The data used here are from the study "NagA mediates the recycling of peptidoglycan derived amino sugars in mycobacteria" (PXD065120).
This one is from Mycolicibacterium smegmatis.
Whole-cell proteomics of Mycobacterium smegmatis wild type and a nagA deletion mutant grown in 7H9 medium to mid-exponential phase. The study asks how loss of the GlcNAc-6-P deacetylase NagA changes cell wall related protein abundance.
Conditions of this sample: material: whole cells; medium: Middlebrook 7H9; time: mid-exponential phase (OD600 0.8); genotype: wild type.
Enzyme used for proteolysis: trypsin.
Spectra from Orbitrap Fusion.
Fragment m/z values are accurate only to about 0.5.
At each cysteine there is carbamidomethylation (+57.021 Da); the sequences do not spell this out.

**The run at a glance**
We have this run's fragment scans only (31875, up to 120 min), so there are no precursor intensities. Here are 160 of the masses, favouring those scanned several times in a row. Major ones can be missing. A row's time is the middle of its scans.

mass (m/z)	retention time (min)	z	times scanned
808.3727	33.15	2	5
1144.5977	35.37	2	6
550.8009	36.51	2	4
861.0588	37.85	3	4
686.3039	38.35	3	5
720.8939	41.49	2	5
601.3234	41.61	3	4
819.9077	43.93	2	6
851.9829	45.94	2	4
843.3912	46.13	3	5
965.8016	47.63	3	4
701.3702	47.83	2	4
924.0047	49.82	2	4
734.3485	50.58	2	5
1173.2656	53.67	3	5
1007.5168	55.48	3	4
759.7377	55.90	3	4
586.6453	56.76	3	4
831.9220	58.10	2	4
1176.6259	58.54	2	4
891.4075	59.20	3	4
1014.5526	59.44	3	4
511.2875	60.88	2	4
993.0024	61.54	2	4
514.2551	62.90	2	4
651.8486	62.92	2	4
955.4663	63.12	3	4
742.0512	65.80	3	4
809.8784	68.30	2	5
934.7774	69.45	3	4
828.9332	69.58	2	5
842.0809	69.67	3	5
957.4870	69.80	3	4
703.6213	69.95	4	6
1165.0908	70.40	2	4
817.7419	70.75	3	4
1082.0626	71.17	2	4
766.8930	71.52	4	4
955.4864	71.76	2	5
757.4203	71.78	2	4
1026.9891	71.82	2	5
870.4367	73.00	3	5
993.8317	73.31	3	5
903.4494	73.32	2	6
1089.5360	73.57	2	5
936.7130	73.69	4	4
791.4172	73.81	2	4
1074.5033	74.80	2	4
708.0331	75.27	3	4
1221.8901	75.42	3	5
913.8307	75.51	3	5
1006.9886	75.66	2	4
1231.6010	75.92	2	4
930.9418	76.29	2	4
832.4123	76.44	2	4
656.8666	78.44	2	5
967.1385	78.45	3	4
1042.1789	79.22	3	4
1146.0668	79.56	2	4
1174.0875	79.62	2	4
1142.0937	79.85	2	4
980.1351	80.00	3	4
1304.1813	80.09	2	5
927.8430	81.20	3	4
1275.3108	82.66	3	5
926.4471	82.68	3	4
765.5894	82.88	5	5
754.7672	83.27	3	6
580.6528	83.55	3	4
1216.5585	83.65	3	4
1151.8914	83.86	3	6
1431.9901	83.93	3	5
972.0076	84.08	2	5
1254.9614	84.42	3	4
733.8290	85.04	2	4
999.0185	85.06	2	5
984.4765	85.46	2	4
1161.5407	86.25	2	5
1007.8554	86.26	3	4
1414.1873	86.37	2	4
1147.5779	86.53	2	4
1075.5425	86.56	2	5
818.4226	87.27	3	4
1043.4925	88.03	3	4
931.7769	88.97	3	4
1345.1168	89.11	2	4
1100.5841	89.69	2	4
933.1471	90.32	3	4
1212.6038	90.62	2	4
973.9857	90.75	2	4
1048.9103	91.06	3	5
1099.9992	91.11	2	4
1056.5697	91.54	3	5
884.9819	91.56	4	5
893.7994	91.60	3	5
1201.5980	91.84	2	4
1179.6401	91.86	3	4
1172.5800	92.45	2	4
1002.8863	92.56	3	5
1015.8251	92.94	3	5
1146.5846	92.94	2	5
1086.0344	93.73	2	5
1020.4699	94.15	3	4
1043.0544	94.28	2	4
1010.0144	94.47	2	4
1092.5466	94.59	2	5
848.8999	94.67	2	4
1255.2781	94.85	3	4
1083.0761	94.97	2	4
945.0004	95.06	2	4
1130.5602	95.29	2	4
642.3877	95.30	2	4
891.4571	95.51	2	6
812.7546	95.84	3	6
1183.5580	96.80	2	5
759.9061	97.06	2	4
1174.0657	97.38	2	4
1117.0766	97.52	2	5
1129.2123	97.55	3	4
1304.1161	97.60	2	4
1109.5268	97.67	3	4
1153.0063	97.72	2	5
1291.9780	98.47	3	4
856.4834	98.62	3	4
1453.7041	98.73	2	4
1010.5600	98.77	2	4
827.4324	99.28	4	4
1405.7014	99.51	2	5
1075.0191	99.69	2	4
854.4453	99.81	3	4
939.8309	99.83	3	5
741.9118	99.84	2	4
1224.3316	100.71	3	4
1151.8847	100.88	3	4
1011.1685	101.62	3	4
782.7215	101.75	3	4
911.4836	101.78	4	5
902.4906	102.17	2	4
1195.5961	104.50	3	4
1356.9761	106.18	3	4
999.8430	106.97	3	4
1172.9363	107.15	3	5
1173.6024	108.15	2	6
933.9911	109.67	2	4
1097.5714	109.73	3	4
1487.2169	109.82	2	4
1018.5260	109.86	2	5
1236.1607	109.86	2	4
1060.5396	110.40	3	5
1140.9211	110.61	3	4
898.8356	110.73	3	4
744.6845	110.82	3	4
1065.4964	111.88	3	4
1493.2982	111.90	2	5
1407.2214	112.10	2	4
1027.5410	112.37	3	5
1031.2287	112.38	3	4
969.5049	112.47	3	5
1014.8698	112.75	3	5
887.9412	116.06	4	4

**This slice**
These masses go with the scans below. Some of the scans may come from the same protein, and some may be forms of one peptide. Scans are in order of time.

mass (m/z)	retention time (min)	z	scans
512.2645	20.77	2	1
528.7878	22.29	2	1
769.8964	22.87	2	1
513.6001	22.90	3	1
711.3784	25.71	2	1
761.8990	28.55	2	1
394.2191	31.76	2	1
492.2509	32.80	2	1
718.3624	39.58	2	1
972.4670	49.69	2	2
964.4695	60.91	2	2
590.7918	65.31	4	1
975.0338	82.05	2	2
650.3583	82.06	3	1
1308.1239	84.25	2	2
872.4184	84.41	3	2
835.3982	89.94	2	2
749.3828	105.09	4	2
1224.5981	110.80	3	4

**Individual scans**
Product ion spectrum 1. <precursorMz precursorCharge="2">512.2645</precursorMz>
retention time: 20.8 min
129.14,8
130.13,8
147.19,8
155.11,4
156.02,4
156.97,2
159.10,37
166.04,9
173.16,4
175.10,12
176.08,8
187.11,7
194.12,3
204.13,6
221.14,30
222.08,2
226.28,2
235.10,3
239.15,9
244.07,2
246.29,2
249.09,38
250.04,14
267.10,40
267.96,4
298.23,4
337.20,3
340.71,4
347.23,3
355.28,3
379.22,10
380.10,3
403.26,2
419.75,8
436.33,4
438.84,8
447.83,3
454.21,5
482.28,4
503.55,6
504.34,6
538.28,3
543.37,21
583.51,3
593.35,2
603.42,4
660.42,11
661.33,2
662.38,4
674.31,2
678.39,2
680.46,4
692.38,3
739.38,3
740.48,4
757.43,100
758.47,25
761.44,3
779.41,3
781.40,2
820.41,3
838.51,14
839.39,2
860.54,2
Interpretation: EHPGVTVER
Assignment confidence: 99%
Interpreted peaks:
y1: 175.10
a2: 239.15
b2-H2O: 249.09
b2: 267.10
y7²⁺: 379.22
a6: 593.35
y6: 660.42
y6 13C: 661.33
a7: 692.38
y7-H2O: 739.38
y7-NH3: 740.48
y7: 757.43
y7 13C: 758.47

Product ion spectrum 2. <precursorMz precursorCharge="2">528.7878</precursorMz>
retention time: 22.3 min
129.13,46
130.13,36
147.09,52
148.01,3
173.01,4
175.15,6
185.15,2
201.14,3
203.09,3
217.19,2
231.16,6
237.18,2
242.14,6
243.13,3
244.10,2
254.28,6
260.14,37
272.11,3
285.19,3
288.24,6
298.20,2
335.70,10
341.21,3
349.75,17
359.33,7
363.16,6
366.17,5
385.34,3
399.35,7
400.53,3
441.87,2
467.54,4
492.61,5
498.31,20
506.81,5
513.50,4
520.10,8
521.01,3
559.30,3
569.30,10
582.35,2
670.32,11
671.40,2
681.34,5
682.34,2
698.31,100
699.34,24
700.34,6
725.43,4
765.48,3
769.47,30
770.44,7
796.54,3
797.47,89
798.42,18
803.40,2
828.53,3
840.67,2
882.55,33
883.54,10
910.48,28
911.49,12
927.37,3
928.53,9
Interpretation: PREDAEVLK
Assignment confidence: 99%
Interpreted peaks:
y1-H2O: 129.13
y1: 147.09
b2-NH3: 237.18
b2: 254.28
y2: 260.14
b6²⁺: 349.75
y3: 359.33
b3-NH3: 366.17
b4: 498.31
precursor-H2O²⁺: 520.10
y5: 559.30
b5: 569.30
a6: 670.32
b6-NH3: 681.34
b6-NH3 13C: 682.34
b6: 698.31
b6 13C: 699.34
a7: 769.47
b7: 797.47
b7 13C: 798.42
y7: 803.40
b8: 910.48
b8 13C: 911.49

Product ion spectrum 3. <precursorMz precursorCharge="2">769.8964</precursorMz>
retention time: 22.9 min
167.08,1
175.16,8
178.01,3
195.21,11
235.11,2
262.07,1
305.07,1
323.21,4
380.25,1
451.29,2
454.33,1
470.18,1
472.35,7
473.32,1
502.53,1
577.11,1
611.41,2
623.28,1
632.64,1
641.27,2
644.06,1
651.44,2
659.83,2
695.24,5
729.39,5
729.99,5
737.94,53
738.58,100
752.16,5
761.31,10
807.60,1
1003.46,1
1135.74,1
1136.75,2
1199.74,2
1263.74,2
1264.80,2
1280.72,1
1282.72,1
Interpretation: GHQGAAEM[Oxidation]LRPISR
Assignment confidence: 99%
Interpreted peaks:
y1: 175.16
b2: 195.21
b3: 323.21
y4: 472.35
y4 13C: 473.32

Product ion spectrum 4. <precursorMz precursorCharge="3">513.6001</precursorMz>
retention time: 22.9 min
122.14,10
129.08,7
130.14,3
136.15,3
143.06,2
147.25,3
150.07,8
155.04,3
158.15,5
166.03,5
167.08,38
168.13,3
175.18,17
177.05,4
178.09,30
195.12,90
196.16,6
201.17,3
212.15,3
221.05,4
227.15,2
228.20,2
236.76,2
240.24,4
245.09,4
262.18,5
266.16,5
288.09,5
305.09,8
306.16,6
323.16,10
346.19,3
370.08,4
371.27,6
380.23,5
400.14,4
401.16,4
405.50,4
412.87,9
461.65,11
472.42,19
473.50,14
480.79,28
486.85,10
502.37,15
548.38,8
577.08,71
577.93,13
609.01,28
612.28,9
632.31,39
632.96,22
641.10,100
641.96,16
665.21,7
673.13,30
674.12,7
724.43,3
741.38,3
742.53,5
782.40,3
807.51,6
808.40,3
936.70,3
Same neutral mass as scan 3, at another charge and at about the same time. Shared peaks include that scan's b2, b3, y1 and y4.
Interpretation: GHQGAAEM[Oxidation]LRPISR
Assignment confidence: 99%
Interpreted peaks:
y1-NH3: 158.15
a2: 167.08
y1: 175.18
b2: 195.12
y2: 262.18
b3: 323.16
b4: 380.23
y4: 472.42
y11²⁺: 609.01
y12²⁺: 673.13

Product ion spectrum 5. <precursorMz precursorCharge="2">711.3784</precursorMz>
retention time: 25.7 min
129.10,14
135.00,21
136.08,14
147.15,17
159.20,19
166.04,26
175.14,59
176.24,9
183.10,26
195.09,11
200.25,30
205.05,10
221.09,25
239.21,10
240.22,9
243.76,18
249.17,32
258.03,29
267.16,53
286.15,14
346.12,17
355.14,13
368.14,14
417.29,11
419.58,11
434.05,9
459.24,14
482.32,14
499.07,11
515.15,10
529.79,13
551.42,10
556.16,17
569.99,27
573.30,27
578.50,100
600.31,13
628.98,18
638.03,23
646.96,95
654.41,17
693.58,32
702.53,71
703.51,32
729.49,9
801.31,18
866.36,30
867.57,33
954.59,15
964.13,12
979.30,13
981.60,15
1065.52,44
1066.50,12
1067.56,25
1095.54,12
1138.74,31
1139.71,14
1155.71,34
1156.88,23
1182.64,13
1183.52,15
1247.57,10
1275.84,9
Against scan 1, the neutral mass is about 398.23 Da heavier. Shared peaks include scan 1's b2 and y1. Moved by the same mass, divided by the ion's charge: scan 1's y7 to 1155.71 (y10 here), y7²⁺ to 578.50 (y10²⁺ here).
Interpretation: EHPGVTVERLER
Assignment confidence: 99%
Interpreted peaks:
y1: 175.14
a2: 239.21
b2-H2O: 249.17
b2: 267.16
y2-H2O: 286.15
b3-H2O: 346.12
y3: 417.29
y9²⁺: 529.79
y4: 573.30
y10²⁺: 578.50
y11²⁺: 646.96
y10: 1155.71
y10 13C: 1156.88
b11: 1247.57

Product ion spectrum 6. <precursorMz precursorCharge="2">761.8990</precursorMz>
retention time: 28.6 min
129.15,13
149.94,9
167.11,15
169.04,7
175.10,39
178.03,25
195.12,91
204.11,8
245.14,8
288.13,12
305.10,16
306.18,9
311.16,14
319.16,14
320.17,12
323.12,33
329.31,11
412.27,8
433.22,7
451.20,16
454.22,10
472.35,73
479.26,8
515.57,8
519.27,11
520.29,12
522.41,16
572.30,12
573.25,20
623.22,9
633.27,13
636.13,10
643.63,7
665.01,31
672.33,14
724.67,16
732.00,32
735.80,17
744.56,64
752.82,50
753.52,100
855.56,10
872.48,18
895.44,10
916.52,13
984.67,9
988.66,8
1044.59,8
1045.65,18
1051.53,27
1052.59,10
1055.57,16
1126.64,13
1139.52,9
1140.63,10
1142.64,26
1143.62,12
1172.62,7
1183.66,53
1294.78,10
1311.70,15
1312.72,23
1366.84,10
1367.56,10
Compared with scan 3, this peptide measures about 15.99 Da lighter. Recurring here: scan 3's b2, b3, y1 and y4.
Interpretation: GHQGAAEMLRPISR
Assignment confidence: 99%
Interpreted peaks:
a2: 167.11
y1: 175.10
b2: 195.12
y2-NH3: 245.14
b3-H2O: 305.10
b3: 323.12
b5-H2O: 433.22
b5: 451.20
y4-H2O: 454.22
y4: 472.35
y10²⁺: 572.30
b7-H2O: 633.27
y12²⁺: 665.01
precursor-H2O²⁺: 752.82
y7: 872.48
b9: 895.44
b10: 1051.53
b10 13C: 1052.59
y9-NH3: 1055.57
y10-NH3: 1126.64
y10: 1143.62
y11-NH3: 1183.66
y12-NH3: 1311.70

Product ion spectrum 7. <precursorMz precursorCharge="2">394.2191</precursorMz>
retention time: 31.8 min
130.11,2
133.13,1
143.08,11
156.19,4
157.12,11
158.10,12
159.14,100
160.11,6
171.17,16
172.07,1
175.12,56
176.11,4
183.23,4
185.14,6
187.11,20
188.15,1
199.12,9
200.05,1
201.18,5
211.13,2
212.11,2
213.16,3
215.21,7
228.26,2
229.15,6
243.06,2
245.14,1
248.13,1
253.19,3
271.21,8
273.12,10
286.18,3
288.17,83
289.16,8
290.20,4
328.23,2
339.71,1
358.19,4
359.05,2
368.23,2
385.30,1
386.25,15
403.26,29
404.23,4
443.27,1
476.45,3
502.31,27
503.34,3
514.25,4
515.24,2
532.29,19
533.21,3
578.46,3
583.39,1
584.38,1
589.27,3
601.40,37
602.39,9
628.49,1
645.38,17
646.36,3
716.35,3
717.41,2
Interpretation: AALEDLR
Assignment confidence: 99%
Interpreted peaks:
b2: 143.08
y1-H2O: 157.12
y1-NH3: 158.10
y1: 175.12
y2-NH3: 271.21
y2: 288.17
y3-NH3: 386.25
y3: 403.26
y3 13C: 404.23
y4-H2O: 514.25
y4: 532.29
y4 13C: 533.21
y5: 645.38
y5 13C: 646.36
y6: 716.35

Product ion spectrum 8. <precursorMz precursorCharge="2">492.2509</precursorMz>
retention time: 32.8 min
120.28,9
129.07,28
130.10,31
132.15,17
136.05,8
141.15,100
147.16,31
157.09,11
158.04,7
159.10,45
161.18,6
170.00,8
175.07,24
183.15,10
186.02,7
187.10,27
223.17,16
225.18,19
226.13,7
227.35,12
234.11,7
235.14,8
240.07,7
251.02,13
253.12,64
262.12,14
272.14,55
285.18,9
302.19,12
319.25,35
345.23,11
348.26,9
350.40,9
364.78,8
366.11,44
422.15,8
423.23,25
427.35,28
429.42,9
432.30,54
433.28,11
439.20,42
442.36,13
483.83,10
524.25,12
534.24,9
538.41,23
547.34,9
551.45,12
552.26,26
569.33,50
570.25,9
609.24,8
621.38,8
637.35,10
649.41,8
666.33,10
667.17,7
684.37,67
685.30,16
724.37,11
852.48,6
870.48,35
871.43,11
Interpretation: LWDHIGDK
Assignment confidence: 99%
Interpreted peaks:
y1-H2O: 129.07
y1-NH3: 130.10
y1: 147.16
imm. W: 159.10
y2: 262.12
a2: 272.14
y5²⁺: 285.18
y3-NH3: 302.19
y3: 319.25
y4: 432.30
y4 13C: 433.28
b4-H2O: 534.24
b4: 552.26
y5: 569.33
y5 13C: 570.25
a5: 637.35
y6-H2O: 666.33
y6: 684.37
y6 13C: 685.30
y7-H2O: 852.48
y7: 870.48
y7 13C: 871.43

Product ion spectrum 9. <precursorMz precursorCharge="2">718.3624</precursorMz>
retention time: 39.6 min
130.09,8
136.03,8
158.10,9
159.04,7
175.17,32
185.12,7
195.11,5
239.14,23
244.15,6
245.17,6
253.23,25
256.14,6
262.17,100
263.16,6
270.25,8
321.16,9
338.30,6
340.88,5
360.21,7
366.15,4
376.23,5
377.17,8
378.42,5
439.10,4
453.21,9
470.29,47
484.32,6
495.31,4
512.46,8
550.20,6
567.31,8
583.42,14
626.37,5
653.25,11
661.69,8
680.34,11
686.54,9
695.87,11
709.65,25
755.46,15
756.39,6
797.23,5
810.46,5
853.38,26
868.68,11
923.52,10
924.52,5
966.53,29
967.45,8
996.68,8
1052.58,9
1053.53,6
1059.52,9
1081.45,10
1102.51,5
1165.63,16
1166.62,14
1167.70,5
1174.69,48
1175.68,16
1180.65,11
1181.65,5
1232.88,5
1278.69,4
Interpretation: VRVDLPYSEDSR
Assignment confidence: 99%
Interpreted peaks:
imm. Y: 136.03
y1-NH3: 158.10
y1: 175.17
b2-NH3: 239.14
y2-H2O: 244.15
y2-NH3: 245.17
b2: 256.14
y2: 262.17
b3-NH3: 338.30
y3-NH3: 360.21
y3: 377.17
b4-NH3: 453.21
b4: 470.29
b5: 583.42
b6: 680.34
precursor-H2O²⁺: 709.65
y7: 853.38
y8: 966.53
y8 13C: 967.45
b9: 1059.52
y9: 1081.45
b10: 1174.69
b10 13C: 1175.68
y10: 1180.65
y10 13C: 1181.65

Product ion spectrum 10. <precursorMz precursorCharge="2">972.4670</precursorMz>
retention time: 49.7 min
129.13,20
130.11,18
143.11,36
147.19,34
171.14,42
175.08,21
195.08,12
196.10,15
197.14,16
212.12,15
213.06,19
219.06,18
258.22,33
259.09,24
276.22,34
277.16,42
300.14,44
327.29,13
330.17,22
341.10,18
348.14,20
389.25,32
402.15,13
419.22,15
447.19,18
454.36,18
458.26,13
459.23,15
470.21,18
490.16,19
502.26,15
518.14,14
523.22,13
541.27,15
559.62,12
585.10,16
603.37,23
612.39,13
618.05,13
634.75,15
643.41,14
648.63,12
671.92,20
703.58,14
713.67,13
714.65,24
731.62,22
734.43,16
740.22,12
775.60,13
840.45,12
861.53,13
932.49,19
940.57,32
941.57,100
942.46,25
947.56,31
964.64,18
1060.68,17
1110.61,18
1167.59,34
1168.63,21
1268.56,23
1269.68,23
Interpretation: AVEM[Oxidation]AGTTGYSEQTLLEK
Assignment confidence: 99%
Interpreted peaks:
y1-H2O: 129.13
a2: 143.11
y1: 147.19
b2: 171.14
y2: 276.22
b3: 300.14
y3: 389.25
a4: 419.22
b4: 447.19
a5: 490.16
y4: 502.26
b5: 518.14
y5: 603.37
y8: 947.56
y9: 1110.61
y10: 1167.59
y10 13C: 1168.63
y11: 1268.56

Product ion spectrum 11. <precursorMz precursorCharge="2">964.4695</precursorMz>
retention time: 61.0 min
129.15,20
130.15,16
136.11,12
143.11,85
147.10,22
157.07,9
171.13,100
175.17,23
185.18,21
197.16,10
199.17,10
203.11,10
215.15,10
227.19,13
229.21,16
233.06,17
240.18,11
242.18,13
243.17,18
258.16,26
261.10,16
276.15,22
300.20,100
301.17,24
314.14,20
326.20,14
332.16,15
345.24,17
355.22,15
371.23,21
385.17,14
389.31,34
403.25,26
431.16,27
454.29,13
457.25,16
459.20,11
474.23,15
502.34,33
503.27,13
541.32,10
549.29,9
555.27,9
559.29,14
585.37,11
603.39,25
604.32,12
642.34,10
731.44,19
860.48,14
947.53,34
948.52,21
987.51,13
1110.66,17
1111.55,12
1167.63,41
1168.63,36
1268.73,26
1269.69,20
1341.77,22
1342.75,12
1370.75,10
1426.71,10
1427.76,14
Compared with scan 10, this peptide measures about 15.99 Da lighter. Shared peaks include scan 10's y2, y3, y4, y5, y8, y9, y10 and y11. Moved by the same mass: scan 10's b4 to 431.16.
Interpretation: AVEMAGTTGYSEQTLLEK
Assignment confidence: 99%
Interpreted peaks:
y1-H2O: 129.15
imm. Y: 136.11
a2: 143.11
y1: 147.10
b2: 171.13
y2-H2O: 258.16
y2: 276.15
b3: 300.20
y3-H2O: 371.23
y3: 389.31
a4: 403.25
b4: 431.16
a5: 474.23
y4: 502.34
y4 13C: 503.27
b6-H2O: 541.32
b6: 559.29
y5-H2O: 585.37
y5: 603.39
y5 13C: 604.32
b7-H2O: 642.34
y6: 731.44
y7: 860.48
y8: 947.53
y8 13C: 948.52
y9: 1110.66
y9 13C: 1111.55
y10: 1167.63
y10 13C: 1168.63
y11: 1268.73
y11 13C: 1269.69
y13: 1426.71

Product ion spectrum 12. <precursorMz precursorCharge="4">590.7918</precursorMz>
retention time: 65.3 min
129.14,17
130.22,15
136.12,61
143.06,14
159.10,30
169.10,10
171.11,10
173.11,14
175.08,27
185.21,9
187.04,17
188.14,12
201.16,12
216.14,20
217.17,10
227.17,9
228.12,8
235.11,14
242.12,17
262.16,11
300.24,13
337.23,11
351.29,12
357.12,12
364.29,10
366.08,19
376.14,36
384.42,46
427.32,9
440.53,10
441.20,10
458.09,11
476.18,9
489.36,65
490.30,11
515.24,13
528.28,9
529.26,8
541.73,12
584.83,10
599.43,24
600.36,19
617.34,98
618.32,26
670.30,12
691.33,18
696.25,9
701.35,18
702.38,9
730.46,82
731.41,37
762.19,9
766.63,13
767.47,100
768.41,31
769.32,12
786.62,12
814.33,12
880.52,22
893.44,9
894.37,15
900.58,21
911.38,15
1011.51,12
Interpretation: KGSGQGWLTAEYAMLPAATHDR
Assignment confidence: 99%
Interpreted peaks:
imm. Y: 136.12
imm. W: 159.10
b2-NH3: 169.10
y1: 175.08
y5²⁺: 300.24
b7²⁺: 351.29
y7²⁺: 384.42
y3: 427.32
b6: 515.24
y4: 528.28
y5: 599.43
y6: 670.30
b7: 701.35
b7 13C: 702.38
y7: 767.47
y7 13C: 768.41
y8: 880.52
y9: 1011.51

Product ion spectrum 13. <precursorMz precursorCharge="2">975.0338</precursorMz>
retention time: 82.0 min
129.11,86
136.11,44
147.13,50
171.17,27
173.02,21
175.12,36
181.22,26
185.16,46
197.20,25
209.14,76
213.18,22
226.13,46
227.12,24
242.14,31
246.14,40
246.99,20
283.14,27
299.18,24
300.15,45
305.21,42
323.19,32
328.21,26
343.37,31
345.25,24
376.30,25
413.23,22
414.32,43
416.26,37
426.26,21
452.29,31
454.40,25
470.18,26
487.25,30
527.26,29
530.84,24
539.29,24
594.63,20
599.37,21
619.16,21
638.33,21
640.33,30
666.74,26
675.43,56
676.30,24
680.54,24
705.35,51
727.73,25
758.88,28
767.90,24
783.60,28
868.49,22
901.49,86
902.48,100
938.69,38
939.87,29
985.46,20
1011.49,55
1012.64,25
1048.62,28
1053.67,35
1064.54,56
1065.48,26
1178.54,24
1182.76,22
Interpretation: HANFGAGQIDPQLLAAVVK
Assignment confidence: 99%
Interpreted peaks:
y1-H2O: 129.11
y1: 147.13
a2: 181.22
b2: 209.14
y2: 246.14
b3-H2O: 305.21
b3: 323.19
y3-NH3: 328.21
y3: 345.25
y4: 416.26
b4-H2O: 452.29
b4: 470.18
y5: 487.25
b5: 527.26
b7-NH3: 638.33
b13²⁺: 675.43
a9: 868.49
y9: 938.69
y9 13C: 939.87
b10: 1011.49
b10 13C: 1012.64
y10: 1053.67

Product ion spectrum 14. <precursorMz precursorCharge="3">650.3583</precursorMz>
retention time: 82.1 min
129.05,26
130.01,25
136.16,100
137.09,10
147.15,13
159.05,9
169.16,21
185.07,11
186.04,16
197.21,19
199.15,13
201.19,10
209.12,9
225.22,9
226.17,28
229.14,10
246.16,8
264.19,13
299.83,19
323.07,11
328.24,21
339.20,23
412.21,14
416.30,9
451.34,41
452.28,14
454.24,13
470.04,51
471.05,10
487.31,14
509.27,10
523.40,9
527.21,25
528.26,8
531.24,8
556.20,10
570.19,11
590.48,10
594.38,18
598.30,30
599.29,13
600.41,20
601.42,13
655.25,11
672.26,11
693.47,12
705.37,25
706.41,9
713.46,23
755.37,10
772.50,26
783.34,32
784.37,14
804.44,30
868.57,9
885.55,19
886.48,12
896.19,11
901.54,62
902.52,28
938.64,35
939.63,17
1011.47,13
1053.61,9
The same neutral mass as scan 13, in a different charge state and at about the same time. The peaks in common include scan 13's b5, b10, y1, y2, y4, y5, y9 and y10.
Interpretation: HANFGAGQIDPQLLAAVVK
Assignment confidence: 99%
Interpreted peaks:
y1-H2O: 129.05
y1: 147.15
b2: 209.12
y2-NH3: 229.14
y2: 246.16
b5²⁺: 264.19
b6²⁺: 299.83
b3: 323.07
y3-NH3 or b7²⁺: 328.24
y4: 416.30
y9²⁺: 470.04
y5: 487.31
b5: 527.21
b5 13C: 528.26
b6: 598.30
b6 13C: 599.29
y6: 600.41
b7: 655.25
y7: 713.46
a8: 755.37
b8: 783.34
b8 13C: 784.37
y9: 938.64
y9 13C: 939.63
b10: 1011.47
y10: 1053.61

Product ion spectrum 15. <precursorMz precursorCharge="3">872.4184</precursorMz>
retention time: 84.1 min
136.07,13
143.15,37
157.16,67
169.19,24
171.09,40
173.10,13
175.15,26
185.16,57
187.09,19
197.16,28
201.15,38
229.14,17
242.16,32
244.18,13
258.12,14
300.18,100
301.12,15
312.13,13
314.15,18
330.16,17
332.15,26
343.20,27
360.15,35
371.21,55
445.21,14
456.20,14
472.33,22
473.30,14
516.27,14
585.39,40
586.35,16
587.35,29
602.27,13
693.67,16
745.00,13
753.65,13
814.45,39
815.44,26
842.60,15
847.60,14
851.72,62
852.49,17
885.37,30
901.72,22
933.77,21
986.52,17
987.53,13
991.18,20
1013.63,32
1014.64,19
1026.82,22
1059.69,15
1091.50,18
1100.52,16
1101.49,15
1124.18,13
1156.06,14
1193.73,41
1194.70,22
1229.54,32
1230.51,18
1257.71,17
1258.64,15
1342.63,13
Interpretation: ALDALDTDVPVYLENTAGGDHAMAR
Assignment confidence: 99%
Interpreted peaks:
imm. Y: 136.07
a2 or y1-H2O: 157.16
y1: 175.15
b2: 185.16
y2-NH3: 229.14
b3: 300.18
a4: 343.20
y3-NH3: 360.15
b4: 371.21
y5: 585.39
y5 13C: 586.35
y14²⁺: 753.65
y8: 814.45
y16-H2O²⁺: 842.60
y16²⁺: 851.72
y9: 885.37
b17²⁺: 901.72
y10: 986.52
y10 13C: 987.53
y11: 1100.52
y12: 1229.54
y12 13C: 1230.51
y13: 1342.63

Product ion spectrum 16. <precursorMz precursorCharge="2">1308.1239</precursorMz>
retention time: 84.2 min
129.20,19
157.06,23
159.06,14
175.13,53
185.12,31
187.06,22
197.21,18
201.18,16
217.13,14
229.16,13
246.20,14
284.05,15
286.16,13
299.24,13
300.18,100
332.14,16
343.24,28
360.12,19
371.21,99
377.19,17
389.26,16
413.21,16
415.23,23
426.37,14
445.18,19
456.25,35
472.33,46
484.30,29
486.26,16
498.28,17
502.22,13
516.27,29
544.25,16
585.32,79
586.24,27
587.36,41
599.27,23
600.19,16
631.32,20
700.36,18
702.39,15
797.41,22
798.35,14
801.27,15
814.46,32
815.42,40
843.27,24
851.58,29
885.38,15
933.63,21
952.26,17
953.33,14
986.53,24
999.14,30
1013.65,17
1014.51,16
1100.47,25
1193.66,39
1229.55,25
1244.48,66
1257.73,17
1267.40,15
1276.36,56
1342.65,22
Same neutral mass as scan 15, in a different charge state and at about the same time. The peaks in common include that scan's y5, y8, y9, y10, y11, y12, y13 and y16²⁺.
Interpretation: ALDALDTDVPVYLENTAGGDHAMAR
Assignment confidence: 99%
Interpreted peaks:
a2 or y1-H2O: 157.06
y1: 175.13
b2: 185.12
y2-NH3: 229.16
y2: 246.20
b3: 300.18
a4: 343.24
b4: 371.21
y3: 377.19
b5: 484.30
y5: 585.32
y5 13C: 586.24
b6: 599.27
y6 or b7: 700.36
b8-H2O or y8-NH3: 797.41
y8: 814.46
b8: 815.42
y16²⁺: 851.58
y9: 885.38
y10: 986.53
y11: 1100.47
y12: 1229.55
y13: 1342.65

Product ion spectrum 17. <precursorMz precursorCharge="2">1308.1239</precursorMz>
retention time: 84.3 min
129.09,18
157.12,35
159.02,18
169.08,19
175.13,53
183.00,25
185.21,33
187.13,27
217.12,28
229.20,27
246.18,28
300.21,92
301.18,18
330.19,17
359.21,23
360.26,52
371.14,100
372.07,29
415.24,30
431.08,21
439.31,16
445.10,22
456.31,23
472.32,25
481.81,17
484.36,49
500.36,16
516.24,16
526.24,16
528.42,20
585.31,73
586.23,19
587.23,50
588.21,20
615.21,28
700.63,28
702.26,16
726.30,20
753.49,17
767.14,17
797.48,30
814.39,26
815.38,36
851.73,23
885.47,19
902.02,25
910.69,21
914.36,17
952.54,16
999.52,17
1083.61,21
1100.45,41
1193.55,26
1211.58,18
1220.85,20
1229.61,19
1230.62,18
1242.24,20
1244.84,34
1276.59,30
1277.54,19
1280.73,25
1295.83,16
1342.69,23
Same precursor as scan 16 and at about the same time. Recurring here: that scan's y2, y5, y8, y9, y11, y12, y13 and y16²⁺.
Interpretation: ALDALDTDVPVYLENTAGGDHAMAR
Assignment confidence: 99%
Interpreted peaks:
a2: 157.12
y1: 175.13
b2: 185.21
y2-NH3: 229.20
y2: 246.18
b3: 300.21
y3-H2O: 359.21
b4: 371.14
b4 13C: 372.07
a5: 456.31
b5: 484.36
y5: 585.31
y5 13C: 586.23
y12²⁺: 615.21
y14²⁺: 753.49
b8-H2O: 797.48
y8: 814.39
b8: 815.38
y16²⁺: 851.73
y9: 885.47
b9: 914.36
y11: 1100.45
y12-H2O: 1211.58
y12: 1229.61
y12 13C: 1230.62
y13: 1342.69

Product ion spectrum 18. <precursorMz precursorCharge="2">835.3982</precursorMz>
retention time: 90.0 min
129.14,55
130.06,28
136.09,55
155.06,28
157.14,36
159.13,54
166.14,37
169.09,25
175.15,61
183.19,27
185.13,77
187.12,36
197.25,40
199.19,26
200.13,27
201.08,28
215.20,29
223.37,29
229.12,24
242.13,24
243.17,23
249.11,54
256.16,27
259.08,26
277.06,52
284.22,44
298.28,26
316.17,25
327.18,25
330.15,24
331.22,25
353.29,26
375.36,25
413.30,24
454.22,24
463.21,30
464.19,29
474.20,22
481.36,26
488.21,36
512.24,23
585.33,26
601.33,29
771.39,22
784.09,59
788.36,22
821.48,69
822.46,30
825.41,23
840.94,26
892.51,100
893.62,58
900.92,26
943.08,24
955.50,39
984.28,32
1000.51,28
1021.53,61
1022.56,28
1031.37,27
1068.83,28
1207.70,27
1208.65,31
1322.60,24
Interpretation: M[Oxidation]EADWEAGYLLTVR
Assignment confidence: 99%
Interpreted peaks:
imm. Y: 136.09
y1-H2O: 157.14
imm. W: 159.13
y1: 175.15
a2: 249.11
y2-H2O: 256.16
b2-H2O: 259.08
b2: 277.06
b3-H2O: 330.15
y3: 375.36
b4: 463.21
y4: 488.21
y5: 601.33
y7: 821.48
y7 13C: 822.46
y8: 892.51
y8 13C: 893.62
y9: 1021.53
y9 13C: 1022.56
y10: 1207.70
y11: 1322.60

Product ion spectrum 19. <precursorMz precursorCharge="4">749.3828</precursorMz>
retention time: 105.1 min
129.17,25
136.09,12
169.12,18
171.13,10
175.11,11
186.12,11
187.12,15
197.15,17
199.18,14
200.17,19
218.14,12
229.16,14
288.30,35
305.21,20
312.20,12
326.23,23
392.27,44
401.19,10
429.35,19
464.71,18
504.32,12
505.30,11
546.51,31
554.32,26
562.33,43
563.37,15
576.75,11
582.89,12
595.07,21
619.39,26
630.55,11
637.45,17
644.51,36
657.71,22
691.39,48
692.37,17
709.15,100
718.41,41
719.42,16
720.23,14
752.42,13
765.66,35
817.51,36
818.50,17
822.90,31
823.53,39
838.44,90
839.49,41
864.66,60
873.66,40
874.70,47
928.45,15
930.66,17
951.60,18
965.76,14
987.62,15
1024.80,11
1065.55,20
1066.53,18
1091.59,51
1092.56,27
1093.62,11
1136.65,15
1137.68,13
Interpretation: KYDLAEHAYPVELDTLANLFEGISSAK
Assignment confidence: 99%
Interpreted peaks:
y1-H2O: 129.17
imm. Y: 136.09
y2-H2O: 200.17
y2: 218.14
y3: 305.21
y4: 392.27
b7²⁺: 429.35
b8²⁺: 464.71
y5: 505.30
b9²⁺: 546.51
y6: 562.33
b15³⁺: 582.89
b10²⁺: 595.07
b11²⁺: 644.51
y7: 691.39
y7 13C: 692.37
b12²⁺: 709.15
b13²⁺: 765.66
b14²⁺: 822.90
y8: 838.44
y8 13C: 839.49
b15-H2O²⁺: 864.66
b15²⁺: 873.66
b8: 928.45
y9: 951.60
b17²⁺: 965.76
y10: 1065.55
b9: 1091.59
b9 13C: 1092.56
y11: 1136.65
y11 13C: 1137.68

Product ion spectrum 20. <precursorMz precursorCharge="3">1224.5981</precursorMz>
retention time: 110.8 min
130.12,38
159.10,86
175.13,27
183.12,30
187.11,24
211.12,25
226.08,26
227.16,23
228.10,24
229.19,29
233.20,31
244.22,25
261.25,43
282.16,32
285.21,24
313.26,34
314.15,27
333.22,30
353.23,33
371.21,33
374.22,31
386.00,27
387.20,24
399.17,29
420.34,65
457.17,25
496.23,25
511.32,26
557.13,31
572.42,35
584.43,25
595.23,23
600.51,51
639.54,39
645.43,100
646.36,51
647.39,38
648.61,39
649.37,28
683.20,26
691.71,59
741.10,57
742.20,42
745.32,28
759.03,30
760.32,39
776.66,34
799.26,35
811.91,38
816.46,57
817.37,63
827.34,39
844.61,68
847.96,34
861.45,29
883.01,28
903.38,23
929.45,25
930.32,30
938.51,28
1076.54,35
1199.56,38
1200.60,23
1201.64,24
Interpretation: M[Oxidation]LIGSHVDNTDPLAAAAADGADVVQFFLGNPQSWK
Assignment confidence: 90%
Interpreted peaks:
imm. W: 159.10
a2: 233.20
b2: 261.25
y2: 333.22
b3: 374.22
y3: 420.34
b11²⁺: 600.51
y5: 645.43
y5 13C: 646.36
b14²⁺: 741.10
b15²⁺: 776.66
b16²⁺: 811.91
y7: 816.46
b18²⁺: 883.01
y8: 929.45
y9: 1076.54
b11: 1199.56
b11 13C: 1200.60

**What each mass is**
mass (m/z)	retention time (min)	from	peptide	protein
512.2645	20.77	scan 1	EHPGVTVER	fadE23
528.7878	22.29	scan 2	PREDAEVLK	Endonuclease IV (A0QS81)
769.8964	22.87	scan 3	GHQGAAEM[Oxidation]LRPISR	fadE23
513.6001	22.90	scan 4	GHQGAAEM[Oxidation]LRPISR	fadE23
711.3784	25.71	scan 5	EHPGVTVERLER	fadE23
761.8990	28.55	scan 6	GHQGAAEMLRPISR	fadE23
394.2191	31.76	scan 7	AALEDLR	fadE23
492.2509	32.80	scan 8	LWDHIGDK	Endonuclease IV (A0QS81)
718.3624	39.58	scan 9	VRVDLPYSEDSR	rph
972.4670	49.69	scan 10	AVEM[Oxidation]AGTTGYSEQTLLEK	fadE23
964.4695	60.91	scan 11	AVEMAGTTGYSEQTLLEK	fadE23
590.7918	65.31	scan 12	KGSGQGWLTAEYAMLPAATHDR	rph
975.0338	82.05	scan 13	HANFGAGQIDPQLLAAVVK	Endonuclease IV (A0QS81)
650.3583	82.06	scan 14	HANFGAGQIDPQLLAAVVK	Endonuclease IV (A0QS81)
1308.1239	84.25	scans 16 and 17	ALDALDTDVPVYLENTAGGDHAMAR	Endonuclease IV (A0QS81)
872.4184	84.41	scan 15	ALDALDTDVPVYLENTAGGDHAMAR	Endonuclease IV (A0QS81)
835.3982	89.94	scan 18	M[Oxidation]EADWEAGYLLTVR	fadE23
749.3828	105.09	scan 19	KYDLAEHAYPVELDTLANLFEGISSAK	fadE23
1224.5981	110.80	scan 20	M[Oxidation]LIGSHVDNTDPLAAAAADGADVVQFFLGNPQSWK	Endonuclease IV (A0QS81)

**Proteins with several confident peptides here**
- Scans 1, 3, 4, 5, 6, 7, 10, 11, 18 and 19: 7 peptides of Acyl-CoA dehydrogenase (fadE23, I7G5N6). These scans cover residues 18-58, 202-213, 273-279, 308-321 and 354-371 of its 406 residues.
- Scans 2, 8, 13, 14, 15, 16, 17 and 20: 5 peptides of Endonuclease IV (MSMEG_1383, A0QS81). These scans cover residues 1-35, 39-47, 115-139, 147-154 and 205-223 of its 250 residues.
- Scans 9 and 12: 2 peptides of Ribonuclease PH (rph, A0R1W8). These scans cover residues 54-75 and 174-185 of its 259 residues.